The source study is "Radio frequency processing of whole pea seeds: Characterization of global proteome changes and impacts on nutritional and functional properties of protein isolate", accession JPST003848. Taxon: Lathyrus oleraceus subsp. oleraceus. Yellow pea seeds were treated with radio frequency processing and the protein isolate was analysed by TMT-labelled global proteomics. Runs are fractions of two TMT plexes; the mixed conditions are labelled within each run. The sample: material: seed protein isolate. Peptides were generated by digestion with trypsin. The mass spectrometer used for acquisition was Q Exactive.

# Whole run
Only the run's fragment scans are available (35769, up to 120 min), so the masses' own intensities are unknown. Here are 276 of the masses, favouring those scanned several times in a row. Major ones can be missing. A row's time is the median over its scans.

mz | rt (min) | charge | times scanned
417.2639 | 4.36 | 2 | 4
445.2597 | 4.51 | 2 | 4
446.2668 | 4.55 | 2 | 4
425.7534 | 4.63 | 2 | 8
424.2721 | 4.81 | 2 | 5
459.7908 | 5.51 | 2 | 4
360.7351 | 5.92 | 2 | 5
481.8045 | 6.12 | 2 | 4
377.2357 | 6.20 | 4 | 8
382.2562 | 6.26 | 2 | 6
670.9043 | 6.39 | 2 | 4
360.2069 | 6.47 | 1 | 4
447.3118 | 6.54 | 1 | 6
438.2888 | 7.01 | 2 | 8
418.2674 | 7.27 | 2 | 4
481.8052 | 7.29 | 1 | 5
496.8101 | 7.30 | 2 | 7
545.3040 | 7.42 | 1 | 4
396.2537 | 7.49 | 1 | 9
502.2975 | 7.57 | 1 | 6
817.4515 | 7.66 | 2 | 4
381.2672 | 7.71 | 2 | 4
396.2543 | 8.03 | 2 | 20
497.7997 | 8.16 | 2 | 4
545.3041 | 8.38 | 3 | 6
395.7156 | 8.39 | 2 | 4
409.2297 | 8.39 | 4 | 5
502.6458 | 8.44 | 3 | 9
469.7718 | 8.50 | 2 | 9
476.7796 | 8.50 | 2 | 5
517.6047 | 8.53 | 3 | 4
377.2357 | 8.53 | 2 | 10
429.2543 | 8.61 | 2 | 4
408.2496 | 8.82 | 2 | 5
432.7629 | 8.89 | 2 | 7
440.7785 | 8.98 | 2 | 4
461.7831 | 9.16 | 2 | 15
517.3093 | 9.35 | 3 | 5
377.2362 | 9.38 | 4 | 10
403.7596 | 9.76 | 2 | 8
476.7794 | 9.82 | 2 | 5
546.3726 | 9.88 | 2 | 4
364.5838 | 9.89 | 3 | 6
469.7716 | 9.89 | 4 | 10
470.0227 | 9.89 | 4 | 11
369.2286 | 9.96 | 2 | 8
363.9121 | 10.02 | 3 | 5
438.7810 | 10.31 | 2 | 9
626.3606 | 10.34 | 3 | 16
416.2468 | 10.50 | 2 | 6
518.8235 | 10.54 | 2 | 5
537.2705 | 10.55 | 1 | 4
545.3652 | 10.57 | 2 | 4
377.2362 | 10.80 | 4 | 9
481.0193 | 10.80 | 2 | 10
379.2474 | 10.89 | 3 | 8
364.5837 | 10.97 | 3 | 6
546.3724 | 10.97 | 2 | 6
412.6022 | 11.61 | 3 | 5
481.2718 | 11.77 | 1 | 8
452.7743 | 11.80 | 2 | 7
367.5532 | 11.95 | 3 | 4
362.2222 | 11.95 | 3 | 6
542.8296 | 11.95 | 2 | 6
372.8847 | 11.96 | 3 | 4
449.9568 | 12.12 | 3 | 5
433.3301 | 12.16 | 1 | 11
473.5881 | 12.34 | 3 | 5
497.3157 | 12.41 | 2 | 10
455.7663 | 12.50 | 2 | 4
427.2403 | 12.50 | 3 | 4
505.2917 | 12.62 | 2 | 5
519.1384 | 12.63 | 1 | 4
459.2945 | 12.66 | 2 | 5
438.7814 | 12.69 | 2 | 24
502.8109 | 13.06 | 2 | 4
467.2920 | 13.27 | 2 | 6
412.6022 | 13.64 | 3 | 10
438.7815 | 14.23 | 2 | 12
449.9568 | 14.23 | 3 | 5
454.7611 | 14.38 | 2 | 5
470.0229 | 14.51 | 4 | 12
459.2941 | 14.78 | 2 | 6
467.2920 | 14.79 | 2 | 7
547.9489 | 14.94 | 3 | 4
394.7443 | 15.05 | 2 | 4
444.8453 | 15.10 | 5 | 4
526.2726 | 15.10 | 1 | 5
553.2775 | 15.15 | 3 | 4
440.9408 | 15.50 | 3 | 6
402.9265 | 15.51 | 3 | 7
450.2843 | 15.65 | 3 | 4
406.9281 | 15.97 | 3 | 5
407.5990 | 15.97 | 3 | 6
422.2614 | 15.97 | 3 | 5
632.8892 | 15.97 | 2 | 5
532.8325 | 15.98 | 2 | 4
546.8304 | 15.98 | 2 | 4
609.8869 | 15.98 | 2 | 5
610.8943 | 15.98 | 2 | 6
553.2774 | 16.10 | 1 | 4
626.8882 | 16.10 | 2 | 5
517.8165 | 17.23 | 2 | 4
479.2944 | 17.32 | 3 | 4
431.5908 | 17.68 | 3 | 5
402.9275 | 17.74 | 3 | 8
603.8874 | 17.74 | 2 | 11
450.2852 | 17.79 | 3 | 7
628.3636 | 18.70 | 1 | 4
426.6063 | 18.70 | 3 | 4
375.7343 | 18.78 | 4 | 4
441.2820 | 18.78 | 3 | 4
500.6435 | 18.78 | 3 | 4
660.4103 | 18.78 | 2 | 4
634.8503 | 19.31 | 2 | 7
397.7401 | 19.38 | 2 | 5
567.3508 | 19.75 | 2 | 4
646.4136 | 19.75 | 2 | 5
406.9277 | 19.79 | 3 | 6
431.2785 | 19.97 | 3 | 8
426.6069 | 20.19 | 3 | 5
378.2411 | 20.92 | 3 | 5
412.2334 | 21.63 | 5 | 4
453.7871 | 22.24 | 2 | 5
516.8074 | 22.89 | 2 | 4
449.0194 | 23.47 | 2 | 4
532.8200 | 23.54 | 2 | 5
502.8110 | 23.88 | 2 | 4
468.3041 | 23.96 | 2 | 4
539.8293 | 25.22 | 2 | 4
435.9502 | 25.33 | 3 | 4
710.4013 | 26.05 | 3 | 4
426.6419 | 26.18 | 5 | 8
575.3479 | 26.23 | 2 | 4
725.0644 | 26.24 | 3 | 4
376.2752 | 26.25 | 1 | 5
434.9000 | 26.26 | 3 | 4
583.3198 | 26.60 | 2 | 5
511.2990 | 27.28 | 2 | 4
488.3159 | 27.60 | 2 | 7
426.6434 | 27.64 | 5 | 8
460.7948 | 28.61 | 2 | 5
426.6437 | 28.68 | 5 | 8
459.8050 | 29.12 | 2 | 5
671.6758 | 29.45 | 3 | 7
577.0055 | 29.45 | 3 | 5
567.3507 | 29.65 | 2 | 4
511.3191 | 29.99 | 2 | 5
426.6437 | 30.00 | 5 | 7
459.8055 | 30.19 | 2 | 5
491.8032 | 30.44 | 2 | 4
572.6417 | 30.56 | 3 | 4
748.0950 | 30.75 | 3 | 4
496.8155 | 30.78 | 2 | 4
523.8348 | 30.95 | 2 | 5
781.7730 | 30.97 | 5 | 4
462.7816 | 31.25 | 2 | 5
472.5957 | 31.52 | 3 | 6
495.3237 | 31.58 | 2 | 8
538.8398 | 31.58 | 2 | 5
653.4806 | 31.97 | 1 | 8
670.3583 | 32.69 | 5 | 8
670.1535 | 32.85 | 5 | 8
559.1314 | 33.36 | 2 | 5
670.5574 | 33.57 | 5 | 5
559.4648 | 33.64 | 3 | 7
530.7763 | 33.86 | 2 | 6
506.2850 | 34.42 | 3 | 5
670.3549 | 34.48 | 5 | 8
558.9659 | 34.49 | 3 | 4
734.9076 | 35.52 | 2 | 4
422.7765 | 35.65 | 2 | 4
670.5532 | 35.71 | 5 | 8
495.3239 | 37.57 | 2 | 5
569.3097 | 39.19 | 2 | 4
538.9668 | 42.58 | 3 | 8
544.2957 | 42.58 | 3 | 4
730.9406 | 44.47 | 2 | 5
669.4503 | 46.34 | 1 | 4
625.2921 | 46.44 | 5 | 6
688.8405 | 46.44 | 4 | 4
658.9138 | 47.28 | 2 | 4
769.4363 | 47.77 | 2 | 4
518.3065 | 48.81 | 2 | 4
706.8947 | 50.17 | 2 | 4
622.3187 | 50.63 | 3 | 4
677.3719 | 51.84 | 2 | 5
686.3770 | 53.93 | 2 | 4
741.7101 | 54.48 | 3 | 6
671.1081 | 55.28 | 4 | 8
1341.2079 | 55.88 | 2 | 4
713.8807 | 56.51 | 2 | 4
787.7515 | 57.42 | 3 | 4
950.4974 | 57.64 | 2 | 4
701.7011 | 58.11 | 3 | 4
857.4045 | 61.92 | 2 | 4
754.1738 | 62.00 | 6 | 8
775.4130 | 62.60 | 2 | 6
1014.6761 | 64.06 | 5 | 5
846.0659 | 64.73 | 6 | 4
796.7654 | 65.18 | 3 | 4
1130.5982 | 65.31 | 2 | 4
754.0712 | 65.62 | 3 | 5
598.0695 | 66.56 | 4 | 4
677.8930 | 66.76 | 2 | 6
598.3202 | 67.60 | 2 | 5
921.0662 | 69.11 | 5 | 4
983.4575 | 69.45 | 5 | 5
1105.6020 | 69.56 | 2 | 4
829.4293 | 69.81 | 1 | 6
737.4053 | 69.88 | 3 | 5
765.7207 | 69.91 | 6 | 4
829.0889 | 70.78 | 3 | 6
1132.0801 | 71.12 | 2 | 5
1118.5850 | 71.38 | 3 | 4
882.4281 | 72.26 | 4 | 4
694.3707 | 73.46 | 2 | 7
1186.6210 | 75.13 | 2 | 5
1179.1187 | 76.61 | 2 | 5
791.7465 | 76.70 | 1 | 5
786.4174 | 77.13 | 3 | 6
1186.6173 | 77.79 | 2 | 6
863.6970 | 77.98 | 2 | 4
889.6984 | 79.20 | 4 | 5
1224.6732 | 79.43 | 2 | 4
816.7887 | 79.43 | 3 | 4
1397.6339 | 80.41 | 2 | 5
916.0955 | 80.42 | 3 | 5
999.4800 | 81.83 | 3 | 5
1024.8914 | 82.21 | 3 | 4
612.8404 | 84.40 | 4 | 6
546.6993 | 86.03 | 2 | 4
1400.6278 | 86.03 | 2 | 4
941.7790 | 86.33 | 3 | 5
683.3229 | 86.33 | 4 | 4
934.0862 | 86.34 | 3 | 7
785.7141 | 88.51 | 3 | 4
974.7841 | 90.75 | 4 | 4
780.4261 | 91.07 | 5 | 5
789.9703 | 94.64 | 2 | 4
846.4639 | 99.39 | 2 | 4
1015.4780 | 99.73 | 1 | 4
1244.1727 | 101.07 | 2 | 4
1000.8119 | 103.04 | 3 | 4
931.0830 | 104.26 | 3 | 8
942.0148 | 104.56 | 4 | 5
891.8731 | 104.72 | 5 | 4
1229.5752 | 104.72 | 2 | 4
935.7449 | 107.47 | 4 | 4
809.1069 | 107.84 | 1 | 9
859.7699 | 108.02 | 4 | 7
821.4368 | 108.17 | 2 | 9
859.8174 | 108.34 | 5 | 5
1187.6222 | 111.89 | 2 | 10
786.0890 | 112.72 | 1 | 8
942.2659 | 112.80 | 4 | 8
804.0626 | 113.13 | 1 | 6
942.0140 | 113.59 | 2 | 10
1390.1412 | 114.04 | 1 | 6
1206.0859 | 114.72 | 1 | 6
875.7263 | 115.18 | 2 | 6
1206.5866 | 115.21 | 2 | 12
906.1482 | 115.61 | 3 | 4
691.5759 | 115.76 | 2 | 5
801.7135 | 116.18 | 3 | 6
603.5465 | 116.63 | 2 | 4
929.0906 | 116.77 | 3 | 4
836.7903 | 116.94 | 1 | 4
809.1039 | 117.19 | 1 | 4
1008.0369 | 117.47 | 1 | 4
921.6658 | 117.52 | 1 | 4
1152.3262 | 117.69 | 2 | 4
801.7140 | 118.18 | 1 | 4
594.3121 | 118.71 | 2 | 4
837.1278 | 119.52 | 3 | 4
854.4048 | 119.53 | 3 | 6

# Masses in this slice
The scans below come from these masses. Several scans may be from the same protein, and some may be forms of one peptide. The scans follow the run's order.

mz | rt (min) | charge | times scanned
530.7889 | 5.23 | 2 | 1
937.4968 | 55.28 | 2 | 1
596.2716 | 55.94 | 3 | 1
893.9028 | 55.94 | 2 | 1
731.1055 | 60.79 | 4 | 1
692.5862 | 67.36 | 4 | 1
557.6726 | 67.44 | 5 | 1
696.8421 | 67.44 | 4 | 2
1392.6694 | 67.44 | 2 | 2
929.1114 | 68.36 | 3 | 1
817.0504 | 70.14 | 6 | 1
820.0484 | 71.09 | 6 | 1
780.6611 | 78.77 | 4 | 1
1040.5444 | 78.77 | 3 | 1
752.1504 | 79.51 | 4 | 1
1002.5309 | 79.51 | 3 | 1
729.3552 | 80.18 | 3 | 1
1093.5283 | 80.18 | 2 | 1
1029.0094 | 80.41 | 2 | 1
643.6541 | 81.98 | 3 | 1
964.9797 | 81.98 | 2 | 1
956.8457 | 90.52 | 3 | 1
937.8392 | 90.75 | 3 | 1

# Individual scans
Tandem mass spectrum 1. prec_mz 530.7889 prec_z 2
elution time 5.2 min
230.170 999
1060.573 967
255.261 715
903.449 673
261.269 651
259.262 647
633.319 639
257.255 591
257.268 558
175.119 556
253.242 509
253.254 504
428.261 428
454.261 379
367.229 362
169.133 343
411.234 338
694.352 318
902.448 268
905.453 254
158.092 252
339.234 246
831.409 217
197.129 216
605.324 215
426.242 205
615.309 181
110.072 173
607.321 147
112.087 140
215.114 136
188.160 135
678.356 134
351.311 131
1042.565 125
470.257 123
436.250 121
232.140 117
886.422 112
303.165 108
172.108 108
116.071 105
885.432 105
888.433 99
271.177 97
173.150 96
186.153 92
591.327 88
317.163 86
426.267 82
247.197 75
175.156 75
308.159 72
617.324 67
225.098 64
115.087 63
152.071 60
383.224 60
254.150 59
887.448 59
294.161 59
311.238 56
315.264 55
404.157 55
Top candidate: (+229.16)-H(+15.99)SYPVGR (tentative, 50%); alternatively something else (tentative, 50%)
Ion assignments: 110.072 = imm H; 112.087 = imm R-NH3; 158.092 = y1-NH3; 175.119 = y1; 215.114 = y2-NH3; 230.170 = whole tag; 232.140 = y2; 254.150 = PVG internal; 383.224 = b1; 411.234 = y4-NH3; 428.261 = y4; 470.257 = b2; 591.327 = y5; 605.324 = a3; 615.309 = b3-H2O; 633.319 = b3; 678.356 = y6; 1060.573 = precursor

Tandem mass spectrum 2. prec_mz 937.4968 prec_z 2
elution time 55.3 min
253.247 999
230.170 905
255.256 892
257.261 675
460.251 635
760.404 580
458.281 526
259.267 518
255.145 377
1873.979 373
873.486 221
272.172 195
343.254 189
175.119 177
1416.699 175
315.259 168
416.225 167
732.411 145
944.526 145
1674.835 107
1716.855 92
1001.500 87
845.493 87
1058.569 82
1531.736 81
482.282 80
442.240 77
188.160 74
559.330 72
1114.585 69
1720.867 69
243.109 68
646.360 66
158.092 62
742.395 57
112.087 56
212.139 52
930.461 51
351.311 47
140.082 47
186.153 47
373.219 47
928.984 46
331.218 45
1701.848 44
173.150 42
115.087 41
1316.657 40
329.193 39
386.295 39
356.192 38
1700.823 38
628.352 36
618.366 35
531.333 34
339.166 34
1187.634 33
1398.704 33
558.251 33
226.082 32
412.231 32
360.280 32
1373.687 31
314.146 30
Top candidate: (+229.16)-LDTSNIANQLDSTPR (firm, 99%)
Ion assignments: 112.087 = imm R-NH3; 158.092 = y1-NH3; 175.119 = y1; 230.170 = whole tag; 243.109 = NQ internal; 255.145 = y2-NH3; 272.172 = y2; 314.146 = ANQ internal; 315.259 = a1; 343.254 = b1; 356.192 = y3-NH3; 373.219 = y3; 442.240 = y4-H2O; 458.281 = b2; 460.251 = y4; 531.333 = a3; 558.251 = y5-NH3; 559.330 = b3; 618.366 = a4; 628.352 = b4-H2O; 646.360 = b4; 732.411 = a5; 742.395 = b5-H2O; 760.404 = b5; 845.493 = a6; 873.486 = b6; 928.984 = precursor-NH3++; 930.461 = y8; 944.526 = b7; 1001.500 = y9; 1058.569 = b8; 1114.585 = y10; 1398.704 = y13-H2O; 1416.699 = y13; 1531.736 = y14; 1873.979 = precursor

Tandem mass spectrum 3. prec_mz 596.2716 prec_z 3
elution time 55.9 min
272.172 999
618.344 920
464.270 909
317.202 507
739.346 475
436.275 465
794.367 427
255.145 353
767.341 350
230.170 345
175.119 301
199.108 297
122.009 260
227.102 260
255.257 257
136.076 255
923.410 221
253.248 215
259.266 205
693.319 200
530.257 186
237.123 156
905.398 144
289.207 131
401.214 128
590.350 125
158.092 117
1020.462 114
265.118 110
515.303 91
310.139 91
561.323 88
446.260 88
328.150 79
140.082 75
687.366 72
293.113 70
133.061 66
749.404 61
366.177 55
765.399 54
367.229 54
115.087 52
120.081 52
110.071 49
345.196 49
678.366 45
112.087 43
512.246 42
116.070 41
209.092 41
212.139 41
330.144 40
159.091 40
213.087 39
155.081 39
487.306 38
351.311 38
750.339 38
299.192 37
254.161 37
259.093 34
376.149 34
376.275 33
Top candidate: [+229.1629]-SFPGC[+45.9877]PETYEEPR (good, 90%)
Ion assignments: 112.087 = imm R-NH3; 120.081 = imm F; 136.076 = imm Y; 155.081 = PG internal; 158.092 = y1-NH3; 175.119 = y1; 199.108 = PE-CO internal; 209.092 = PE-H2O internal; 227.102 = PE internal; 230.170 = whole tag; 237.123 = TY-CO internal; 254.161 = y2-H2O; 255.145 = y2-NH3; 259.093 = EE internal; 265.118 = TY internal; 272.172 = y2; 289.207 = a1; 293.113 = YE internal; 310.139 = PET-H2O internal; 317.202 = b1; 328.150 = PET internal; 401.214 = y3; 436.275 = a2; 446.260 = b2-H2O; 464.270 = b2; 512.246 = y4-H2O; 530.257 = y4; 561.323 = b3; 590.350 = a4; 618.344 = b4; 693.319 = y5; 739.346 = a5; 767.341 = b5; 794.367 = y6; 905.398 = y7-H2O; 923.410 = y7; 1020.462 = y8

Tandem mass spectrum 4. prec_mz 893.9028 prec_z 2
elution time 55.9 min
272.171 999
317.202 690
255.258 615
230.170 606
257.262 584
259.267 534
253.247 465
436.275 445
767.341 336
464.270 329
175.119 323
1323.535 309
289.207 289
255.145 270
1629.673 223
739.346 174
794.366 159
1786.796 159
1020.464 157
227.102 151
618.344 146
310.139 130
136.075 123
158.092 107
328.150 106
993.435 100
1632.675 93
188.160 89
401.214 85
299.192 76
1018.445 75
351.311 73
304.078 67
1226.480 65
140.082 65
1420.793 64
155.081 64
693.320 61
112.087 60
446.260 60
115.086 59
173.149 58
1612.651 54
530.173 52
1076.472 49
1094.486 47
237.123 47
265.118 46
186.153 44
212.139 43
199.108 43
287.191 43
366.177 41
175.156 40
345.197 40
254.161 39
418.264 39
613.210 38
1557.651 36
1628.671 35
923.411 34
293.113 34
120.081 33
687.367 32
The same neutral mass as scan 3, in a different charge state and at about the same time. The peaks in common include that scan's b5, y1, y2, y3, y5, y6, y7 and y8.
Top candidate: [+229.1629]-SFPGC[+45.9877]PETYEEPR (good, 90%)
Ion assignments: 112.087 = imm R-NH3; 120.081 = imm F; 136.075 = imm Y; 155.081 = PG internal; 158.092 = y1-NH3; 175.119 = y1; 199.108 = PE-CO internal; 227.102 = PE internal; 230.170 = whole tag; 237.123 = TY-CO internal; 254.161 = y2-H2O; 255.145 = y2-NH3; 265.118 = TY internal; 272.171 = y2; 289.207 = a1; 293.113 = YE internal; 304.078 = PGC[+45.9877] internal; 310.139 = PET-H2O internal; 317.202 = b1; 328.150 = PET internal; 401.214 = y3; 436.275 = a2; 446.260 = b2-H2O; 464.270 = b2; 530.173 = PGC[+45.9877]PE internal; 618.344 = b4; 693.320 = y5; 739.346 = a5; 767.341 = b5; 794.366 = y6; 923.411 = y7; 993.435 = b7; 1020.464 = y8; 1076.472 = b8-H2O; 1094.486 = b8; 1226.480 = y10; 1323.535 = y11; 1786.796 = precursor

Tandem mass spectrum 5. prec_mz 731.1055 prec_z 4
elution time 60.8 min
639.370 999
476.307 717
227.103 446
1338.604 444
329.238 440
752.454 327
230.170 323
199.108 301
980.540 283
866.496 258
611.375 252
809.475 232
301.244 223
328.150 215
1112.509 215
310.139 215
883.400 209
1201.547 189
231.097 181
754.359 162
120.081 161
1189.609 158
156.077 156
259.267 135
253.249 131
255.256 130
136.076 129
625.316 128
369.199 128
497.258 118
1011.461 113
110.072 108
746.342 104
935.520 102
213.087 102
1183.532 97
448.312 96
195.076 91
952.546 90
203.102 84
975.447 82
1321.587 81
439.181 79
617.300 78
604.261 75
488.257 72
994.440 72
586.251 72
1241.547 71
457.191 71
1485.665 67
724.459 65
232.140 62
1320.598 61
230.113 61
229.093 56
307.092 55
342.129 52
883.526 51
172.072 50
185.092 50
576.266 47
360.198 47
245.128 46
Top candidate: (+229.16)-VFYLGGNPETEFPETQEEQQGRH (firm, 99%)
Ion assignments: 110.072 = imm H; 120.081 = imm F; 136.076 = imm Y; 156.077 = y1; 172.072 = GN internal; 199.108 = PE-CO internal; 203.102 = ET-CO internal; 213.087 = ET-H2O internal; 227.103 = PE internal; 229.093 = GGN internal; 230.113 = TQ internal; 230.170 = whole tag; 231.097 = ET internal; 245.128 = FP internal; 301.244 = a1; 310.139 = PET-H2O internal; 328.150 = PET internal; 329.238 = b1; 369.199 = y3; 448.312 = a2; 457.191 = PETE internal; 476.307 = b2; 497.258 = y4; 604.261 = PETEF internal; 611.375 = a3; 625.316 = y5; 639.370 = b3; 724.459 = a4; 752.454 = b4; 754.359 = y6; 809.475 = b5; 866.496 = b6; 883.400 = y7; 952.546 = a7; 980.540 = b7; 994.440 = y8-NH3; 1011.461 = y8; 1112.509 = y9; 1189.609 = b9-NH3; 1241.547 = y10; 1320.598 = y11-H2O; 1321.587 = y11-NH3; 1338.604 = y11; 1485.665 = y12

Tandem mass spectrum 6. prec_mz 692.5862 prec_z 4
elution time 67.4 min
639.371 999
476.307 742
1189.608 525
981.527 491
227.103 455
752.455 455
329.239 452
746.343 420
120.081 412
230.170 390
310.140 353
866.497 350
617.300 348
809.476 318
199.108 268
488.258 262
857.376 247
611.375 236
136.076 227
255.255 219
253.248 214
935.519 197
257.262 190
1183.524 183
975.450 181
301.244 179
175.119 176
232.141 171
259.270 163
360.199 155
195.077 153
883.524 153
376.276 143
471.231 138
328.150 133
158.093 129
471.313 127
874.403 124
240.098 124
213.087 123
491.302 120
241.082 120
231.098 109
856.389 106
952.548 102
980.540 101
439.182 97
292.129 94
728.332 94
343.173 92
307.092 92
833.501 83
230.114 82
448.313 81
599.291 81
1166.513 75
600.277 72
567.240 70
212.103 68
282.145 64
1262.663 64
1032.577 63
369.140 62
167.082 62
Top candidate: (+229.16)-VFYLGGN(-17.03)PETEFPETQEEQQGR (speculative, 30%); alternatively something else (fair, 70%)
Ion assignments: 120.081 = imm F; 136.076 = imm Y; 158.093 = y1-NH3; 167.082 = N(-17.03)P-CO internal; 175.119 = y1; 195.077 = N(-17.03)P internal; 199.108 = PE-CO internal; 212.103 = TQ-H2O internal; 213.087 = ET-H2O internal; 227.103 = PE internal; 230.114 = TQ internal; 230.170 = whole tag; 231.098 = ET internal; 232.141 = y2; 301.244 = a1; 310.140 = PET-H2O internal; 328.150 = PET internal; 329.239 = b1; 343.173 = y3-NH3; 360.199 = y3; 448.313 = a2; 471.231 = y4-NH3; 476.307 = b2; 488.258 = y4; 599.291 = y5-H2O; 600.277 = y5-NH3; 611.375 = a3; 617.300 = y5; 639.371 = b3; 728.332 = y6-H2O; 746.343 = y6; 752.455 = b4; 809.476 = b5; 856.389 = y7-H2O; 857.376 = y7-NH3; 866.497 = b6; 874.403 = y7; 975.450 = y8; 1183.524 = y10-H2O; 1189.608 = b9

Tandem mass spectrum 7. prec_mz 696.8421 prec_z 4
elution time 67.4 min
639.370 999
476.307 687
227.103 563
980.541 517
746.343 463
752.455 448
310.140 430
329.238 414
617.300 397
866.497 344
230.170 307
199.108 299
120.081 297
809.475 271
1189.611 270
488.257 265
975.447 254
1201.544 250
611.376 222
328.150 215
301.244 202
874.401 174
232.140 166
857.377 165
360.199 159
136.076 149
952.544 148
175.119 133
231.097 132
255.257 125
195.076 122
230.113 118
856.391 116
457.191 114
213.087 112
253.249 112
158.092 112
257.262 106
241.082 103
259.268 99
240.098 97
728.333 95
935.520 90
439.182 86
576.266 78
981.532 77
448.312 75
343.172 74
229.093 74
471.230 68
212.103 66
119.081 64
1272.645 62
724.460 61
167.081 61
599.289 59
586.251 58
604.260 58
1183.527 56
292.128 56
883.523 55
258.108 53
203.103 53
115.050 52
Compared with scan 5, this peptide measures about 137.05 Da lighter. Shared peaks include that scan's b1, b2, b3, b4, b5, b6 and b7. Moved by the same mass: scan 5's y3 to 232.140 (y2 here), y4 to 360.199 (y3 here), y5 to 488.257 (y4 here), y6 to 617.300 (y5 here), y7 to 746.343 (y6 here).
Top candidate: (+229.16)-VFYLGGNPETEFPETQEEQQGR (firm, 99%)
Ion assignments: 115.050 = GG internal; 120.081 = imm F; 136.076 = imm Y; 158.092 = y1-NH3; 175.119 = y1; 199.108 = PE-CO internal; 203.103 = ET-CO internal; 212.103 = NP internal; 213.087 = ET-H2O internal; 227.103 = PE internal; 229.093 = GGN internal; 230.113 = TQ internal; 230.170 = whole tag; 231.097 = ET internal; 232.140 = y2; 240.098 = QE-H2O internal; 258.108 = QE internal; 301.244 = a1; 310.140 = PET-H2O internal; 328.150 = PET internal; 329.238 = b1; 343.172 = y3-NH3; 360.199 = y3; 448.312 = a2; 457.191 = PETE internal; 471.230 = y4-NH3; 476.307 = b2; 488.257 = y4; 599.289 = y5-H2O; 604.260 = PETEF internal; 611.376 = a3; 617.300 = y5; 639.370 = b3; 724.460 = a4; 728.333 = y6-H2O; 746.343 = y6; 752.455 = b4; 809.475 = b5; 856.391 = y7-H2O; 857.377 = y7-NH3; 866.497 = b6; 874.401 = y7; 952.544 = a7; 975.447 = y8; 980.541 = b7; 1183.527 = y10-H2O; 1189.611 = b9-NH3; 1201.544 = y10

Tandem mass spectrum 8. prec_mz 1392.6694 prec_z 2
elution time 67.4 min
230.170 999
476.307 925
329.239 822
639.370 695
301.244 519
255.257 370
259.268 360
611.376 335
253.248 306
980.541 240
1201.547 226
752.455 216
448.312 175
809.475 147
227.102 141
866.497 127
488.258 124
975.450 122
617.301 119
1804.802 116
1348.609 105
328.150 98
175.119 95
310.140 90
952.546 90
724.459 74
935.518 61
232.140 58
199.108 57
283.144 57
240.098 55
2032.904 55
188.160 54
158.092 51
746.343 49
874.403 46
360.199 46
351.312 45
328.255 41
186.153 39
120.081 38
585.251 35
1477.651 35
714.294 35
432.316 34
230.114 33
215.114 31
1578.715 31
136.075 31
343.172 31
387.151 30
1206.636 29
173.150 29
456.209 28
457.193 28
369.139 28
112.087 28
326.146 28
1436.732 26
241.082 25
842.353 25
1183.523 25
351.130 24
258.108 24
Same neutral mass as scan 7, at another charge and at about the same time. Shared peaks include scan 7's y2, y3, y4, y5, y6, y7, y8 and y10.
Top candidate: (+229.16)-VFYLGGNPETEFPETQEEQQGR (firm, 99%)
Ion assignments: 112.087 = imm R-NH3; 120.081 = imm F; 136.075 = imm Y; 158.092 = y1-NH3; 175.119 = y1; 199.108 = PE-CO internal; 215.114 = y2-NH3; 227.102 = PE internal; 230.114 = TQ internal; 230.170 = whole tag; 232.140 = y2; 240.098 = QE-H2O internal; 258.108 = QE internal; 301.244 = a1; 310.140 = PET-H2O internal; 326.146 = GGNP internal; 328.150 = PET internal; 329.239 = b1; 343.172 = y3-NH3; 360.199 = y3; 369.139 = QEE-H2O internal; 387.151 = QEE internal; 448.312 = a2; 456.209 = PETQ internal; 457.193 = PETE internal; 476.307 = b2; 488.258 = y4; 585.251 = PETQE internal; 611.376 = a3; 617.301 = y5; 639.370 = b3; 714.294 = PETQEE internal; 724.459 = a4; 746.343 = y6; 752.455 = b4; 809.475 = b5; 866.497 = b6; 874.403 = y7; 952.546 = a7; 975.450 = y8; 980.541 = b7; 1201.547 = y10; 1206.636 = b9; 1348.609 = y11; 1436.732 = b11; 1477.651 = y12; 1578.715 = y13; 1804.802 = y15

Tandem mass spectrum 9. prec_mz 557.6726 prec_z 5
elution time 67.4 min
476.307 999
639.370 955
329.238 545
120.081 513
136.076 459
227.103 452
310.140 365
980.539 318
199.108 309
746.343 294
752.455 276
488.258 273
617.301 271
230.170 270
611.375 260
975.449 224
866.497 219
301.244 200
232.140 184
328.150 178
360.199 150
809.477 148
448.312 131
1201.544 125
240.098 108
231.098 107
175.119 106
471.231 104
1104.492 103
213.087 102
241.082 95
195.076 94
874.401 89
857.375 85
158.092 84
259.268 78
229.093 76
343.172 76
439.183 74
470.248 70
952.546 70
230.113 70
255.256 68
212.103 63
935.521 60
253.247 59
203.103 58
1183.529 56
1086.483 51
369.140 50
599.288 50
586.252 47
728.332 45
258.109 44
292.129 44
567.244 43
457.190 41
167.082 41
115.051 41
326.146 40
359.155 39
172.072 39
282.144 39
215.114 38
The same neutral mass as scan 8, in a different charge state and at about the same time. Recurring here: scan 8's y2, y3, y4, y5, y6, y7, y8 and y10.
Top candidate: (+229.16)-VFYLGGNPETEFPETQEEQQGR (firm, 99%)
Ion assignments: 115.051 = GG internal; 120.081 = imm F; 136.076 = imm Y; 158.092 = y1-NH3; 172.072 = GN internal; 175.119 = y1; 199.108 = PE-CO internal; 203.103 = ET-CO internal; 212.103 = NP internal; 213.087 = ET-H2O internal; 215.114 = y2-NH3; 227.103 = PE internal; 229.093 = GGN internal; 230.113 = TQ internal; 230.170 = whole tag; 231.098 = ET internal; 232.140 = y2; 240.098 = QE-H2O internal; 258.109 = QE internal; 301.244 = a1; 310.140 = PET-H2O internal; 326.146 = GGNP internal; 328.150 = PET internal; 329.238 = b1; 343.172 = y3-NH3; 359.155 = ETQ internal; 360.199 = y3; 448.312 = a2; 457.190 = PETE internal; 470.248 = y4-H2O; 471.231 = y4-NH3; 476.307 = b2; 488.258 = y4; 599.288 = y5-H2O; 611.375 = a3; 617.301 = y5; 639.370 = b3; 728.332 = y6-H2O; 746.343 = y6; 752.455 = b4; 809.477 = b5; 857.375 = y7-NH3; 866.497 = b6; 874.401 = y7; 952.546 = a7; 975.449 = y8; 980.539 = b7; 1086.483 = y9-H2O; 1104.492 = y9; 1183.529 = y10-H2O; 1201.544 = y10

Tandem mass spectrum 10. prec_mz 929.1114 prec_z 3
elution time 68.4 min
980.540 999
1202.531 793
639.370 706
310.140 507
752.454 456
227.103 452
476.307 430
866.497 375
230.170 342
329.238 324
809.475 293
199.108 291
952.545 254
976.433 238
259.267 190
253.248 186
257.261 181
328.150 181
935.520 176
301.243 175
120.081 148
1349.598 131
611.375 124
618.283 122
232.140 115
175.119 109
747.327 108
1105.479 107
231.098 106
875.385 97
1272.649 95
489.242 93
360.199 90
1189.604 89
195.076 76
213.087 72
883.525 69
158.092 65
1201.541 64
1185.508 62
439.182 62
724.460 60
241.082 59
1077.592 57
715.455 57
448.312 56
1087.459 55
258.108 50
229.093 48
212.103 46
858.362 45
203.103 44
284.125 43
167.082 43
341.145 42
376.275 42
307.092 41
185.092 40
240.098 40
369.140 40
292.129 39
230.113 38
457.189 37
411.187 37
Relative to scan 7, the neutral mass is about 0.97 Da heavier. Shared peaks include that scan's b3, b4, b5, b6, b7, y1, y2 and y3. Moved by the same mass: that scan's y4 to 489.242, y5 to 618.283, y6 to 747.327, y7 to 875.385, y8 to 976.433.
Top candidate: (+229.16)-VFYLGGNPETEFPETQEEQ(+0.98)QGR (good, 90%); alternatively (+229.16)-VFYLGGNPETEFPETQEEQQ(+0.98)GR (speculative, 10%)
Same sequence; the site is what is uncertain.
Ion assignments (top candidate): 120.081 = imm F; 158.092 = y1-NH3; 175.119 = y1; 199.108 = PE-CO internal; 203.103 = ET-CO internal; 212.103 = NP internal; 213.087 = ET-H2O internal; 227.103 = PE internal; 229.093 = GGN internal; 230.113 = TQ internal; 230.170 = whole tag; 231.098 = ET internal; 232.140 = y2; 240.098 = QE-H2O internal; 258.108 = QE internal; 301.243 = a1; 310.140 = PET-H2O internal; 328.150 = PET internal; 329.238 = b1; 341.145 = NPE internal; 360.199 = y3; 448.312 = a2; 457.189 = PETE internal; 476.307 = b2; 489.242 = y4; 611.375 = a3; 618.283 = y5; 639.370 = b3; 724.460 = a4; 747.327 = y6; 752.454 = b4; 809.475 = b5; 858.362 = y7-NH3; 866.497 = b6; 875.385 = y7; 952.545 = a7; 976.433 = y8; 980.540 = b7; 1077.592 = b8; 1087.459 = y9-H2O; 1105.479 = y9; 1185.508 = y10-NH3; 1189.604 = b9-NH3; 1202.531 = y10; 1349.598 = y11

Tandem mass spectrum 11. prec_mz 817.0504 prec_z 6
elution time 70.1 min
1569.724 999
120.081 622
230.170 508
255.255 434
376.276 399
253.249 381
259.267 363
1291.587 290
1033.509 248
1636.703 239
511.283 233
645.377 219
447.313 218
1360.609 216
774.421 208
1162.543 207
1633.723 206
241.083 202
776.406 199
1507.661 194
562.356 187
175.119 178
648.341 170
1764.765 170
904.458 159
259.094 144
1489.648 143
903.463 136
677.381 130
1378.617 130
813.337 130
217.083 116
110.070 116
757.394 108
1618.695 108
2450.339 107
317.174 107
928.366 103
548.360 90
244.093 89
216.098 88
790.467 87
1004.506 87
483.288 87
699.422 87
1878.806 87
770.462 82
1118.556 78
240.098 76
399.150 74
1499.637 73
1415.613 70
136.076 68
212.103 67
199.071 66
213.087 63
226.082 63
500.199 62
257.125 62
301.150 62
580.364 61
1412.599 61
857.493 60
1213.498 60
Top candidate: (+229.16)-SGHHQQEEESEEQNEGNSVLSGFSSEFLAQTFNTEED(-18.01)TAK(+229.16) (good, 85%); alternatively something else (speculative, 15%)
Ion assignments: 110.070 = imm H; 120.081 = imm F; 199.071 = D(-18.01)T internal; 216.098 = NT internal; 217.083 = ES internal; 226.082 = NE-H2O internal; 230.170 = whole tag; 241.083 = EE-H2O internal; 244.093 = NE internal; 257.125 = QQ internal; 259.094 = EE internal; 301.150 = NSV internal; 376.276 = y1; 399.150 = ED(-18.01)TA internal; 447.313 = y2; 483.288 = a3; 511.283 = b3; 548.360 = y3; 645.377 = y4; 648.341 = b4; 757.394 = y5-NH3; 774.421 = y5; 776.406 = b5; 903.463 = y6; 904.458 = b6; 1004.506 = y7; 1033.509 = b7; 1118.556 = y8; 1162.543 = b8; 1291.587 = b9; 1360.609 = b10-H2O; 1378.617 = b10; 1489.648 = b11-H2O; 1507.661 = b11; 1618.695 = b12-H2O; 1636.703 = b12; 1764.765 = b13; 1878.806 = b14

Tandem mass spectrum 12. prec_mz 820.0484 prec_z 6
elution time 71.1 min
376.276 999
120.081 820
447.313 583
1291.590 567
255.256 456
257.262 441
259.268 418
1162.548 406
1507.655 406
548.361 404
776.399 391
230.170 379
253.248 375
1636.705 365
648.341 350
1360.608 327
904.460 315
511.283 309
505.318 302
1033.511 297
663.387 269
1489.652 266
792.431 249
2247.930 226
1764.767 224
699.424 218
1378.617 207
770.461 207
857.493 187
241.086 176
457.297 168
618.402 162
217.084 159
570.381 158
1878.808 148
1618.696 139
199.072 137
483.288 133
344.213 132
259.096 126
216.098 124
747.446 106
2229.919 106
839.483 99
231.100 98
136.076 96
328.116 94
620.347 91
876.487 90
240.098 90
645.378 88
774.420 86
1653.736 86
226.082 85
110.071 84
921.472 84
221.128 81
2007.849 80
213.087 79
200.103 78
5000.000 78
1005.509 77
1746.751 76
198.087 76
Against scan 11, the neutral mass is about 17.99 Da heavier. The peaks in common include scan 11's b10, b11, b12, b13, b14, y1, y2 and y3. Shifted by that mass: that scan's y6 to 921.472.
Top candidate: (+229.16)-SGHHQQEEESEEQNEGNSVLSGFSSEFLAQTFNTEEDTAK(+229.16) (good, 90%)
Ion assignments: 110.071 = imm H; 120.081 = imm F; 198.087 = NT-H2O internal; 199.072 = ES-H2O internal; 200.103 = AQ internal; 213.087 = TE-H2O internal; 216.098 = NT internal; 217.084 = ES internal; 230.170 = whole tag; 231.100 = TE internal; 376.276 = y1; 447.313 = y2; 483.288 = a3; 511.283 = b3; 548.361 = y3; 620.347 = a4; 645.378 = y4-H2O; 648.341 = b4; 663.387 = y4; 774.420 = y5-H2O; 776.399 = b5; 792.431 = y5; 904.460 = b6; 921.472 = y6; 1005.509 = a7; 1033.511 = b7; 1162.548 = b8; 1291.590 = b9; 1360.608 = b10-H2O; 1378.617 = b10; 1489.652 = b11-H2O; 1507.655 = b11; 1618.696 = b12-H2O; 1636.705 = b12; 1746.751 = b13-H2O; 1764.767 = b13; 1878.808 = b14; 2007.849 = b15; 2247.930 = b18-H2O

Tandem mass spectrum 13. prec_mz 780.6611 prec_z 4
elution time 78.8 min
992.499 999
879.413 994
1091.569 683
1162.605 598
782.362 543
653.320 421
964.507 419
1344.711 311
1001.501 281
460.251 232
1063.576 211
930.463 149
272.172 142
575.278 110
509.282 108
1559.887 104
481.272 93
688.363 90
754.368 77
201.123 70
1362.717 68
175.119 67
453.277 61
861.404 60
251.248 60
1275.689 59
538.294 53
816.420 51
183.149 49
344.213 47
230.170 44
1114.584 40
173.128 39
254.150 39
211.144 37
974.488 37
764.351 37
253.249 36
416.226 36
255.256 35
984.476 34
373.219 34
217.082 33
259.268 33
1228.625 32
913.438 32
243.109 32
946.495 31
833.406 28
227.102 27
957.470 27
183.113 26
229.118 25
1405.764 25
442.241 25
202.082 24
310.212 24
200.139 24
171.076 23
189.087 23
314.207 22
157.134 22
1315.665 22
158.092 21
Relative to scan 2, the neutral mass is about 1245.64 Da heavier. Shared peaks include that scan's y1, y2, y3, y4, y8, y9 and y10.
Top candidate: (+229.16)-NHGDEPLVAISLLDTSNIANQLDSTPR (firm, 99%)
Ion assignments: 158.092 = y1-NH3; 171.076 = TS-H2O internal; 173.128 = IS-CO internal; 175.119 = y1; 183.113 = IS-H2O internal; 183.149 = PL-CO internal; 189.087 = TS internal; 201.123 = IS internal; 202.082 = SN internal; 211.144 = PL internal; 217.082 = DT internal; 227.102 = EP internal; 229.118 = LD internal; 230.170 = whole tag; 243.109 = NQ internal; 272.172 = y2; 310.212 = PLV internal; 314.207 = ISL internal; 344.213 = b1; 373.219 = y3; 442.241 = y4-H2O; 453.277 = a2; 460.251 = y4; 481.272 = b2; 538.294 = b3; 575.278 = y5; 653.320 = b4; 688.363 = y6; 754.368 = a5; 764.351 = b5-H2O; 782.362 = b5; 816.420 = y7; 861.404 = b6-H2O; 879.413 = b6; 913.438 = y8-NH3; 930.463 = y8; 946.495 = b16++; 964.507 = a7; 974.488 = b7-H2O; 984.476 = y9-NH3; 992.499 = b7; 1001.501 = y9; 1063.576 = a8; 1091.569 = b8; 1114.584 = y10; 1162.605 = b9; 1228.625 = y11; 1275.689 = b10; 1315.665 = y12; 1344.711 = b11-H2O; 1362.717 = b11

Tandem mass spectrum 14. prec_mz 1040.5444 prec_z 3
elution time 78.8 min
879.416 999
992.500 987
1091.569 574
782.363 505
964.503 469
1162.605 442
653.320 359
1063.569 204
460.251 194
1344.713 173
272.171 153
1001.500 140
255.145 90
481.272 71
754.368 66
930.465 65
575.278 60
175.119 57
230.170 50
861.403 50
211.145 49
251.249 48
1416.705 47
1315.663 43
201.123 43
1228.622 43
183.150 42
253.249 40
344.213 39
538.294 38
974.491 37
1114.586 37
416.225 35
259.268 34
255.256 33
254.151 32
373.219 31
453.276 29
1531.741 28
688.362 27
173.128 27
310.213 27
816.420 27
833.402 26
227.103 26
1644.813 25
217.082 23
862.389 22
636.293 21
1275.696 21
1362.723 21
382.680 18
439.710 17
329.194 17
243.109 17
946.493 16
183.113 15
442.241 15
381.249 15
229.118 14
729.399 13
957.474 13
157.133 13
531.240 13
Same neutral mass as scan 13, at another charge and at about the same time. Recurring here: that scan's y5, y6, y7, y8, y9, y10, y11 and y12.
Top candidate: (+229.16)-NHGDEPLVAISLLDTSNIANQLDSTPR (firm, 99%)
Ion assignments: 173.128 = IS-CO internal; 175.119 = y1; 183.113 = IS-H2O internal; 183.150 = PL-CO internal; 201.123 = IS internal; 211.145 = PL internal; 217.082 = DT internal; 227.103 = EP internal; 229.118 = LD internal; 230.170 = whole tag; 243.109 = NQ internal; 255.145 = y2-NH3; 272.171 = y2; 310.213 = PLV internal; 344.213 = b1; 373.219 = y3; 381.249 = PLVA internal; 382.680 = b5-H2O++; 442.241 = y4-H2O; 453.276 = a2; 460.251 = y4; 481.272 = b2; 538.294 = b3; 575.278 = y5; 636.293 = b4-NH3; 653.320 = b4; 688.362 = y6; 729.399 = b12-H2O++; 754.368 = a5; 782.363 = b5; 816.420 = y7; 861.403 = b6-H2O; 862.389 = b6-NH3; 879.416 = b6; 930.465 = y8; 946.493 = b16++; 964.503 = a7; 974.491 = b7-H2O; 992.500 = b7; 1001.500 = y9; 1063.569 = a8; 1091.569 = b8; 1114.586 = y10; 1162.605 = b9; 1228.622 = y11; 1275.696 = b10; 1315.663 = y12; 1344.713 = b11-H2O; 1362.723 = b11; 1416.705 = y13; 1531.741 = y14; 1644.813 = y15

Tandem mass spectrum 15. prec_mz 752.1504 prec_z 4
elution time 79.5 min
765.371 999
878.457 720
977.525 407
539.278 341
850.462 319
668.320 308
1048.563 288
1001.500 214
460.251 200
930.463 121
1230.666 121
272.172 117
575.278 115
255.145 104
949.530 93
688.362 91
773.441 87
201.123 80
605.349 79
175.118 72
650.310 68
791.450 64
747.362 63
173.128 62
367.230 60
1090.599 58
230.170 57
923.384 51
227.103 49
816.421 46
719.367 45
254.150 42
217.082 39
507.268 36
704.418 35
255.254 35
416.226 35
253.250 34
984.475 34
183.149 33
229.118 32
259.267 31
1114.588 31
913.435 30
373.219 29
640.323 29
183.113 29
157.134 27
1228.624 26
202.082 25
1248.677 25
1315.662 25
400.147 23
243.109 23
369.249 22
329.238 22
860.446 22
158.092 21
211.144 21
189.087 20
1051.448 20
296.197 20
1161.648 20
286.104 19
Against scan 14, this peptide measures about 114.04 Da lighter. Recurring here: scan 14's y5, y6, y7, y8, y9, y10, y11 and y12. Moved by the same mass: scan 14's b2 to 367.230 (b1 here), b4 to 539.278 (b3 here), b5 to 668.320 (b4 here), b6 to 765.371 (b5 here), b7 to 878.457 (b6 here).
Top candidate: (+229.16)-HGDEPLVAISLLDTSNIANQLDSTPR (firm, 99%)
Ion assignments: 158.092 = y1-NH3; 173.128 = IS-CO internal; 175.118 = y1; 183.113 = IS-H2O internal; 183.149 = PL-CO internal; 189.087 = TS internal; 201.123 = IS internal; 202.082 = SN internal; 211.144 = PL internal; 217.082 = DT internal; 227.103 = EP internal; 229.118 = LD internal; 230.170 = whole tag; 243.109 = NQ internal; 255.145 = y2-NH3; 272.172 = y2; 367.230 = b1; 373.219 = y3; 460.251 = y4; 539.278 = b3; 575.278 = y5; 640.323 = a4; 650.310 = b4-H2O; 668.320 = b4; 688.362 = y6; 747.362 = b5-H2O; 765.371 = b5; 816.421 = y7; 850.462 = a6; 860.446 = b6-H2O; 878.457 = b6; 913.435 = y8-NH3; 930.463 = y8; 949.530 = a7; 977.525 = b7; 984.475 = y9-NH3; 1001.500 = y9; 1048.563 = b8; 1114.588 = y10; 1161.648 = b9; 1228.624 = y11; 1230.666 = b10-H2O; 1248.677 = b10; 1315.662 = y12

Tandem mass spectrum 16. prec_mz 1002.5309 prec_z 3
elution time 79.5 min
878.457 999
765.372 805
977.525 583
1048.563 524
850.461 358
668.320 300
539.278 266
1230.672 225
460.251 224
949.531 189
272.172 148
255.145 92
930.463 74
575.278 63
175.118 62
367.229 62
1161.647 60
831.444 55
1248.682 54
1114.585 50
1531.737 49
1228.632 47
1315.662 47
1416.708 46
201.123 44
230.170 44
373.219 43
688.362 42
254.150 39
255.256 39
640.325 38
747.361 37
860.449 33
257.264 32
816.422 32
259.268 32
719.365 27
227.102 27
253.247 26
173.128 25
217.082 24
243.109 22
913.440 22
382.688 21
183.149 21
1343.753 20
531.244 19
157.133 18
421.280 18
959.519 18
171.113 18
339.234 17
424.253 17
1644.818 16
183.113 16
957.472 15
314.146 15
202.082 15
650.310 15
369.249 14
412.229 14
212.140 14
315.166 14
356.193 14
Same neutral mass as scan 15, at another charge and at about the same time. Recurring here: that scan's y4, y5, y6, y7, y8, y10, y11 and y12.
Top candidate: (+229.16)-HGDEPLVAISLLDTSNIANQLDSTPR (firm, 99%)
Ion assignments: 171.113 = VA internal; 173.128 = IS-CO internal; 175.118 = y1; 183.113 = IS-H2O internal; 201.123 = IS internal; 202.082 = SN internal; 217.082 = DT internal; 227.102 = EP internal; 230.170 = whole tag; 243.109 = NQ internal; 255.145 = y2-NH3; 272.172 = y2; 314.146 = ANQ internal; 315.166 = SNI internal; 339.234 = a1; 356.193 = y3-NH3; 367.229 = b1; 373.219 = y3; 424.253 = b2; 460.251 = y4; 539.278 = b3; 575.278 = y5; 640.325 = a4; 650.310 = b4-H2O; 668.320 = b4; 688.362 = y6; 747.361 = b5-H2O; 765.372 = b5; 816.422 = y7; 850.461 = a6; 860.449 = b6-H2O; 878.457 = b6; 913.440 = y8-NH3; 930.463 = y8; 949.531 = a7; 959.519 = b7-H2O; 977.525 = b7; 1048.563 = b8; 1114.585 = y10; 1161.647 = b9; 1228.632 = y11; 1230.672 = b10-H2O; 1248.682 = b10; 1315.662 = y12; 1343.753 = b11-H2O; 1416.708 = y13; 1531.737 = y14; 1644.818 = y15

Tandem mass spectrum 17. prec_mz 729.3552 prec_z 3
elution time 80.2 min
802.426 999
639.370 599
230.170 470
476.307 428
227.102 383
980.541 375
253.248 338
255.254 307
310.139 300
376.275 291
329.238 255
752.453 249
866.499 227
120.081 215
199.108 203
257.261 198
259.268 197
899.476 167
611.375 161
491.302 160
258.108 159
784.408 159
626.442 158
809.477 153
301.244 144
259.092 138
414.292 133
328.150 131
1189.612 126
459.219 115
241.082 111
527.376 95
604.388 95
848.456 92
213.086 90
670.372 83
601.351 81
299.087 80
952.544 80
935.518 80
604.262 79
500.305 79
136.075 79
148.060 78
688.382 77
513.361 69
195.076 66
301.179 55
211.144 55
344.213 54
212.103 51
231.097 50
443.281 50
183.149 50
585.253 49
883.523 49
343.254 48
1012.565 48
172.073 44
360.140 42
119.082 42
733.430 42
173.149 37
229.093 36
Against scan 8, this peptide measures about 598.28 Da lighter. Recurring here: that scan's b1, b2, b3, b4, b5, b6 and b7. Moved by the same mass: scan 8's y6 to 148.060 (y1 here).
Top candidate: (+229.16)-VFYLGGNPETEFPETQE (firm, 99%)
Ion assignments: 120.081 = imm F; 136.075 = imm Y; 148.060 = y1; 229.093 = GGN internal; 230.170 = whole tag; 258.108 = y2-H2O; 259.092 = y2-NH3; 301.244 = a1; 310.139 = PET-H2O internal; 328.150 = PET internal; 329.238 = b1; 360.140 = y3-NH3; 476.307 = b2; 585.253 = y5-H2O; 604.262 = PETEF internal; 611.375 = a3; 639.370 = b3; 752.453 = b4; 809.477 = b5; 866.499 = b6; 952.544 = a7; 980.541 = b7; 1189.612 = b9-NH3

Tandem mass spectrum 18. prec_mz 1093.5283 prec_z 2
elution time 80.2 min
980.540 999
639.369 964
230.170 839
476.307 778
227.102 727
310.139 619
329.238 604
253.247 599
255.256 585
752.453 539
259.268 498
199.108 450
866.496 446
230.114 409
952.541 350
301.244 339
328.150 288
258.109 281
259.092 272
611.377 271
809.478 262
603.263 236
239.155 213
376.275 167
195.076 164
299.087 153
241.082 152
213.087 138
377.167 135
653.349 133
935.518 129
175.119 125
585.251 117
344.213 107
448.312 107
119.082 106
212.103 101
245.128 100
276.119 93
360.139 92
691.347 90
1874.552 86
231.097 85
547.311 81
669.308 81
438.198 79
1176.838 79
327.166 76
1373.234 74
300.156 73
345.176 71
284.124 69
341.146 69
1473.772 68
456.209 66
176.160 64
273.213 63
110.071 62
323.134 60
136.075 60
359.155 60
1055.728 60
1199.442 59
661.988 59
The same neutral mass as scan 17, at another charge and at about the same time. Recurring here: scan 17's b1, b2, b3, b4, b5, b6 and b7.
Top candidate: (+229.16)-VFYLGGNPETEFPETQE (firm, 99%)
Ion assignments: 136.075 = imm Y; 199.108 = PE-CO internal; 212.103 = NP internal; 213.087 = ET-H2O internal; 227.102 = PE internal; 230.114 = TQ internal; 230.170 = whole tag; 231.097 = ET internal; 245.128 = FP internal; 258.109 = y2-H2O; 259.092 = y2-NH3; 276.119 = y2; 301.244 = a1; 310.139 = PET-H2O internal; 323.134 = NPE-H2O internal; 328.150 = PET internal; 329.238 = b1; 341.146 = NPE internal; 359.155 = y3-H2O; 360.139 = y3-NH3; 377.167 = y3; 448.312 = a2; 456.209 = PETQ internal; 476.307 = b2; 585.251 = y5-H2O; 603.263 = y5; 611.377 = a3; 639.369 = b3; 752.453 = b4; 809.478 = b5; 866.496 = b6; 952.541 = a7; 980.540 = b7

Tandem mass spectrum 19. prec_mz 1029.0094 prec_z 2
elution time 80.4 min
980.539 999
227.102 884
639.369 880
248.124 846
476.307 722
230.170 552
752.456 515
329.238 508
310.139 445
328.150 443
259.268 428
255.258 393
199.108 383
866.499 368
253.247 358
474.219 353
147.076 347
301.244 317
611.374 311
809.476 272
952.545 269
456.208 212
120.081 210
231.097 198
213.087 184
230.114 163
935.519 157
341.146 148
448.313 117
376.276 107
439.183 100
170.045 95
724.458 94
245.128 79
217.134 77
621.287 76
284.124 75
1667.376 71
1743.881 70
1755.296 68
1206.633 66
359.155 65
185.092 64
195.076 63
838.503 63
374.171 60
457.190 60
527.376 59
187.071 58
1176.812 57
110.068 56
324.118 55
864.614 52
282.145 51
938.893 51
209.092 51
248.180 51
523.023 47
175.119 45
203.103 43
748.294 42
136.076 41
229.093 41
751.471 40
Relative to scan 18, the neutral mass is about 129.04 Da lighter. The peaks in common include that scan's b1, b2, b3, b4, b5, b6 and b7. Shifted by that mass: scan 18's y2 to 147.076 (y1 here), y3 to 248.124 (y2 here), y5 to 474.219 (y4 here).
Top candidate: (+229.16)-VFYLGGNPETEFPETQ (firm, 99%)
Ion assignments: 120.081 = imm F; 136.076 = imm Y; 147.076 = y1; 199.108 = PE-CO internal; 209.092 = PE-H2O internal; 217.134 = FP-CO internal; 227.102 = PE internal; 229.093 = GGN internal; 230.114 = y2-H2O; 230.170 = whole tag; 231.097 = y2-NH3; 245.128 = FP internal; 248.124 = y2; 301.244 = a1; 310.139 = PET-H2O internal; 328.150 = PET internal; 329.238 = b1; 341.146 = NPE internal; 359.155 = y3-H2O; 374.171 = EFP internal; 448.313 = a2; 456.208 = y4-H2O; 457.190 = y4-NH3; 474.219 = y4; 476.307 = b2; 611.374 = a3; 621.287 = y5; 639.369 = b3; 724.458 = a4; 752.456 = b4; 809.476 = b5; 838.503 = a6; 866.499 = b6; 952.545 = a7; 980.539 = b7; 1206.633 = b9

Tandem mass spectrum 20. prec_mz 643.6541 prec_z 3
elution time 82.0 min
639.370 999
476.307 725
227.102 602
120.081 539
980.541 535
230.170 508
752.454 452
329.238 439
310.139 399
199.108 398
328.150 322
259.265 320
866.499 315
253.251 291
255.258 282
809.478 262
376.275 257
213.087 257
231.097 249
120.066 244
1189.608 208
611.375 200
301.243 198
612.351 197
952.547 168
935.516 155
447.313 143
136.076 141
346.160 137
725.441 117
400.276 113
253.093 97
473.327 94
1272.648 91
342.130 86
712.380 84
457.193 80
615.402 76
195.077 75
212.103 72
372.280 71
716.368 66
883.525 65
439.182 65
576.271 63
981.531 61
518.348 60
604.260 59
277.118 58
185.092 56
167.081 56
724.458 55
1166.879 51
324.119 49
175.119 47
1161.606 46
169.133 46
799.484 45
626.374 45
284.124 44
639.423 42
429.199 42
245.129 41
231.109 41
Relative to scan 19, this peptide measures about 128.06 Da lighter. Recurring here: that scan's b1, b2, b3, b4, b5, b6 and b7. Moved by the same mass: that scan's y4 to 346.160 (y3 here).
Top candidate: (+229.16)-VFYLGGNPETEFPET (firm, 99%)
Ion assignments: 120.066 = y1; 120.081 = imm F; 136.076 = imm Y; 199.108 = PE-CO internal; 212.103 = NP internal; 227.102 = PE internal; 230.170 = whole tag; 231.097 = y2-H2O; 245.129 = FP internal; 277.118 = EF internal; 301.243 = a1; 328.150 = y3-H2O; 329.238 = b1; 346.160 = y3; 457.193 = PETE internal; 476.307 = b2; 604.260 = y5-H2O; 611.375 = a3; 639.370 = b3; 724.458 = a4; 752.454 = b4; 809.478 = b5; 866.499 = b6; 952.547 = a7; 980.541 = b7; 1189.608 = b9-NH3

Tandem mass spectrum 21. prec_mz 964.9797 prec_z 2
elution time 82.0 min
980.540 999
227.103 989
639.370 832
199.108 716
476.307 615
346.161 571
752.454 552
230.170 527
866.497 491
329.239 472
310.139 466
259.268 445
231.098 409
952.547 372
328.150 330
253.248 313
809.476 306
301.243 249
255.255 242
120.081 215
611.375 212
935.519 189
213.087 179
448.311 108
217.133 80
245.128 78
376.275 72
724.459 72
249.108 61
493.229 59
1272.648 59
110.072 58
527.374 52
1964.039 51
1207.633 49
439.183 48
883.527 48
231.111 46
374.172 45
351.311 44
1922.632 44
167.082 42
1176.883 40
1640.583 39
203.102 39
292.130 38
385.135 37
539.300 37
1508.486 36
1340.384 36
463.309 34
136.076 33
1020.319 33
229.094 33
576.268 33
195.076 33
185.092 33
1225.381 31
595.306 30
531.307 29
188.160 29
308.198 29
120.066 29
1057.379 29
The same neutral mass as scan 20, in a different charge state and at about the same time. Shared peaks include scan 20's b2, b3, b4, b5, b6, b7, y1 and y3.
Top candidate: (+229.16)-VFYLGGNPETEFPET (firm, 99%)
Ion assignments: 120.066 = y1; 120.081 = imm F; 136.076 = imm Y; 199.108 = PE-CO internal; 217.133 = FP-CO internal; 227.103 = PE internal; 229.094 = GGN internal; 230.170 = whole tag; 231.098 = y2-H2O; 245.128 = FP internal; 249.108 = y2; 301.243 = a1; 328.150 = y3-H2O; 329.239 = b1; 346.161 = y3; 374.172 = EFP internal; 448.311 = a2; 476.307 = b2; 493.229 = y4; 611.375 = a3; 639.370 = b3; 724.459 = a4; 752.454 = b4; 809.476 = b5; 866.497 = b6; 952.547 = a7; 980.540 = b7

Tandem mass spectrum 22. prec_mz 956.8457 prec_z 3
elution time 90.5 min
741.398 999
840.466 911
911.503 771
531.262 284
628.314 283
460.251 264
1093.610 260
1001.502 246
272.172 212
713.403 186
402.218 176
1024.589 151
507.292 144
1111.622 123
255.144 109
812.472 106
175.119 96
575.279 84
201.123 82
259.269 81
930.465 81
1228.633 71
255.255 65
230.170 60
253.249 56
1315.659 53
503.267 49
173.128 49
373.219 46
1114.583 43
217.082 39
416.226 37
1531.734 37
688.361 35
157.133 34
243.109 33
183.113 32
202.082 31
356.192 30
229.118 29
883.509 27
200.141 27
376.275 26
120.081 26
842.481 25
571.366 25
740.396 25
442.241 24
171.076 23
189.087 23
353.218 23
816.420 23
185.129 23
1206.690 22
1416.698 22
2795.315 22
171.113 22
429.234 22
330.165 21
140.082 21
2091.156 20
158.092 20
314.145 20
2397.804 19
Relative to scan 16, the neutral mass is about 137.06 Da lighter. The peaks in common include that scan's y6, y7, y8, y10, y11, y12, y13 and y14. Moved by the same mass: that scan's b3 to 402.218 (b2 here), b4 to 531.262 (b3 here), b5 to 628.314 (b4 here), b6 to 741.398 (b5 here), b7 to 840.466 (b6 here).
Top candidate: (+229.16)-GDEPLVAISLLDTSNIANQLDSTPR (firm, 99%)
Ion assignments: 157.133 = AI-CO internal; 158.092 = y1-NH3; 171.076 = TS-H2O internal; 171.113 = VA internal; 173.128 = IS-CO internal; 175.119 = y1; 183.113 = IS-H2O internal; 185.129 = AI internal; 189.087 = TS internal; 201.123 = IS internal; 202.082 = SN internal; 217.082 = DT internal; 229.118 = LD internal; 230.170 = whole tag; 243.109 = NQ internal; 255.144 = y2-NH3; 272.172 = y2; 314.145 = ANQ internal; 330.165 = LDT internal; 356.192 = y3-NH3; 373.219 = y3; 402.218 = b2; 429.234 = SLLD internal; 442.241 = y4-H2O; 460.251 = y4; 503.267 = a3; 531.262 = b3; 575.279 = y5; 628.314 = b4; 688.361 = y6; 713.403 = a5; 741.398 = b5; 812.472 = a6; 816.420 = y7; 840.466 = b6; 883.509 = a7; 911.503 = b7; 930.465 = y8; 1001.502 = y9; 1024.589 = b8; 1093.610 = b9-H2O; 1111.622 = b9; 1114.583 = y10; 1206.690 = b10-H2O; 1228.633 = y11; 1315.659 = y12; 1416.698 = y13; 1531.734 = y14

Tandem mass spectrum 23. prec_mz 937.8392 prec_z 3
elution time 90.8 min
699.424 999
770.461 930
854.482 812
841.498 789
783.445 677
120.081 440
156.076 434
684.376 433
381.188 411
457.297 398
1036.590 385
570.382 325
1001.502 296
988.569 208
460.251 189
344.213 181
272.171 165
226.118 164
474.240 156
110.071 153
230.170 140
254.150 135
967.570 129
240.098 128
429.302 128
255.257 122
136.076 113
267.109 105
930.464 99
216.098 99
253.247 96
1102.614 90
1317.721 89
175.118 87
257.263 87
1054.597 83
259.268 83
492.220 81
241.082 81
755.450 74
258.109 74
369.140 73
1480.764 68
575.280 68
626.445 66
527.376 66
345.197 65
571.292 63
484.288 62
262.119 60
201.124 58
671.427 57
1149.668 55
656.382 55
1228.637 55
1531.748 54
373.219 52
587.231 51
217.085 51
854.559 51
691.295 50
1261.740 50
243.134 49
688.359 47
Relative to scan 22, the neutral mass is about 57.02 Da lighter. Shared peaks include that scan's y2, y3, y4, y5, y6, y8, y9 and y11. Shifted by that mass: scan 22's b2 to 345.197 (b1 here), b3 to 474.240 (b2 here), b4 to 571.292 (b3 here), b5 to 684.376 (b4 here), b6 to 783.445 (b5 here).
Top candidate: (+229.16)-DEPLVAISLLDTSNIANQLDSTPR (firm, 99%)
Ion assignments: 175.118 = y1; 230.170 = whole tag; 272.171 = y2; 345.197 = b1; 373.219 = y3; 460.251 = y4; 474.240 = b2; 571.292 = b3; 575.280 = y5; 656.382 = a4; 684.376 = b4; 688.359 = y6; 755.450 = a5; 783.445 = b5; 854.482 = b6; 930.464 = y8; 967.570 = b7; 1001.502 = y9; 1036.590 = b8-H2O; 1054.597 = b8; 1149.668 = b9-H2O; 1228.637 = y11

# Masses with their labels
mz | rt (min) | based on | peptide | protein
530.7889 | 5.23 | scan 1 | (+229.16)-H(+15.99)SYPVGR (only a guess) | LEGJ (or a close relative), if the peptide is right
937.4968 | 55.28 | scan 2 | (+229.16)-LDTSNIANQLDSTPR | LEGJ (or a close relative)
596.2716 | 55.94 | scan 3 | [+229.1629]-SFPGC[+45.9877]PETYEEPR | LEGJ
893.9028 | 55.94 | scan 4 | [+229.1629]-SFPGC[+45.9877]PETYEEPR | LEGJ
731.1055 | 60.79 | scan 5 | (+229.16)-VFYLGGNPETEFPETQEEQQGRH | LEGJ (or a close relative)
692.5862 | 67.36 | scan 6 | (+229.16)-VFYLGGN(-17.03)PETEFPETQEEQQGR (only a guess) | LEGJ (or a close relative), if the peptide is right
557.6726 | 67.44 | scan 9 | (+229.16)-VFYLGGNPETEFPETQEEQQGR | LEGJ (or a close relative)
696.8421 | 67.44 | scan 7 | (+229.16)-VFYLGGNPETEFPETQEEQQGR | LEGJ (or a close relative)
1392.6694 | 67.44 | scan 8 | (+229.16)-VFYLGGNPETEFPETQEEQQGR | LEGJ (or a close relative)
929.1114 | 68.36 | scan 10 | (+229.16)-VFYLGGNPETEFPETQEEQ(+0.98)QGR (site uncertain) | LEGJ (or a close relative)
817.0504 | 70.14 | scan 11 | (+229.16)-SGHHQQEEESEEQNEGNSVLSGFSSEFLAQTFNTEED(-18.01)TAK(+229.16) | LEGJ
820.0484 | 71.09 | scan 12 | (+229.16)-SGHHQQEEESEEQNEGNSVLSGFSSEFLAQTFNTEEDTAK(+229.16) | LEGJ
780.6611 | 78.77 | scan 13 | (+229.16)-NHGDEPLVAISLLDTSNIANQLDSTPR | LEGJ (or a close relative)
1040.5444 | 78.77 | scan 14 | (+229.16)-NHGDEPLVAISLLDTSNIANQLDSTPR | LEGJ (or a close relative)
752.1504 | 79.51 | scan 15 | (+229.16)-HGDEPLVAISLLDTSNIANQLDSTPR | LEGJ (or a close relative)
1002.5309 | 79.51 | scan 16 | (+229.16)-HGDEPLVAISLLDTSNIANQLDSTPR | LEGJ (or a close relative)
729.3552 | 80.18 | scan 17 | (+229.16)-VFYLGGNPETEFPETQE | LEGJ (or a close relative)
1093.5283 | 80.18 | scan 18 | (+229.16)-VFYLGGNPETEFPETQE | LEGJ (or a close relative)
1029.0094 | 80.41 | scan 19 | (+229.16)-VFYLGGNPETEFPETQ | LEGJ (or a close relative)
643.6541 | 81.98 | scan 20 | (+229.16)-VFYLGGNPETEFPET | LEGJ (or a close relative)
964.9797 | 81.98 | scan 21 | (+229.16)-VFYLGGNPETEFPET | LEGJ (or a close relative)
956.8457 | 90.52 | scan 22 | (+229.16)-GDEPLVAISLLDTSNIANQLDSTPR | LEGJ (or a close relative)
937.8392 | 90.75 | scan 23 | (+229.16)-DEPLVAISLLDTSNIANQLDSTPR | LEGJ (or a close relative)

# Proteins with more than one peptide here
- Scans 2, 3, 4, 5, 7, 8, 9, 10, 11, 12, 13, 14, 15, 16, 17, 18, 19, 20, 21, 22 and 23: 12 peptides of Legumin J (LEGJ, P05692). These scans cover residues 105-117, 157-206 and 218-257 of its 503 residues. 10 of the peptides could also come from a close relative. Scans 1 and 6 may belong here too.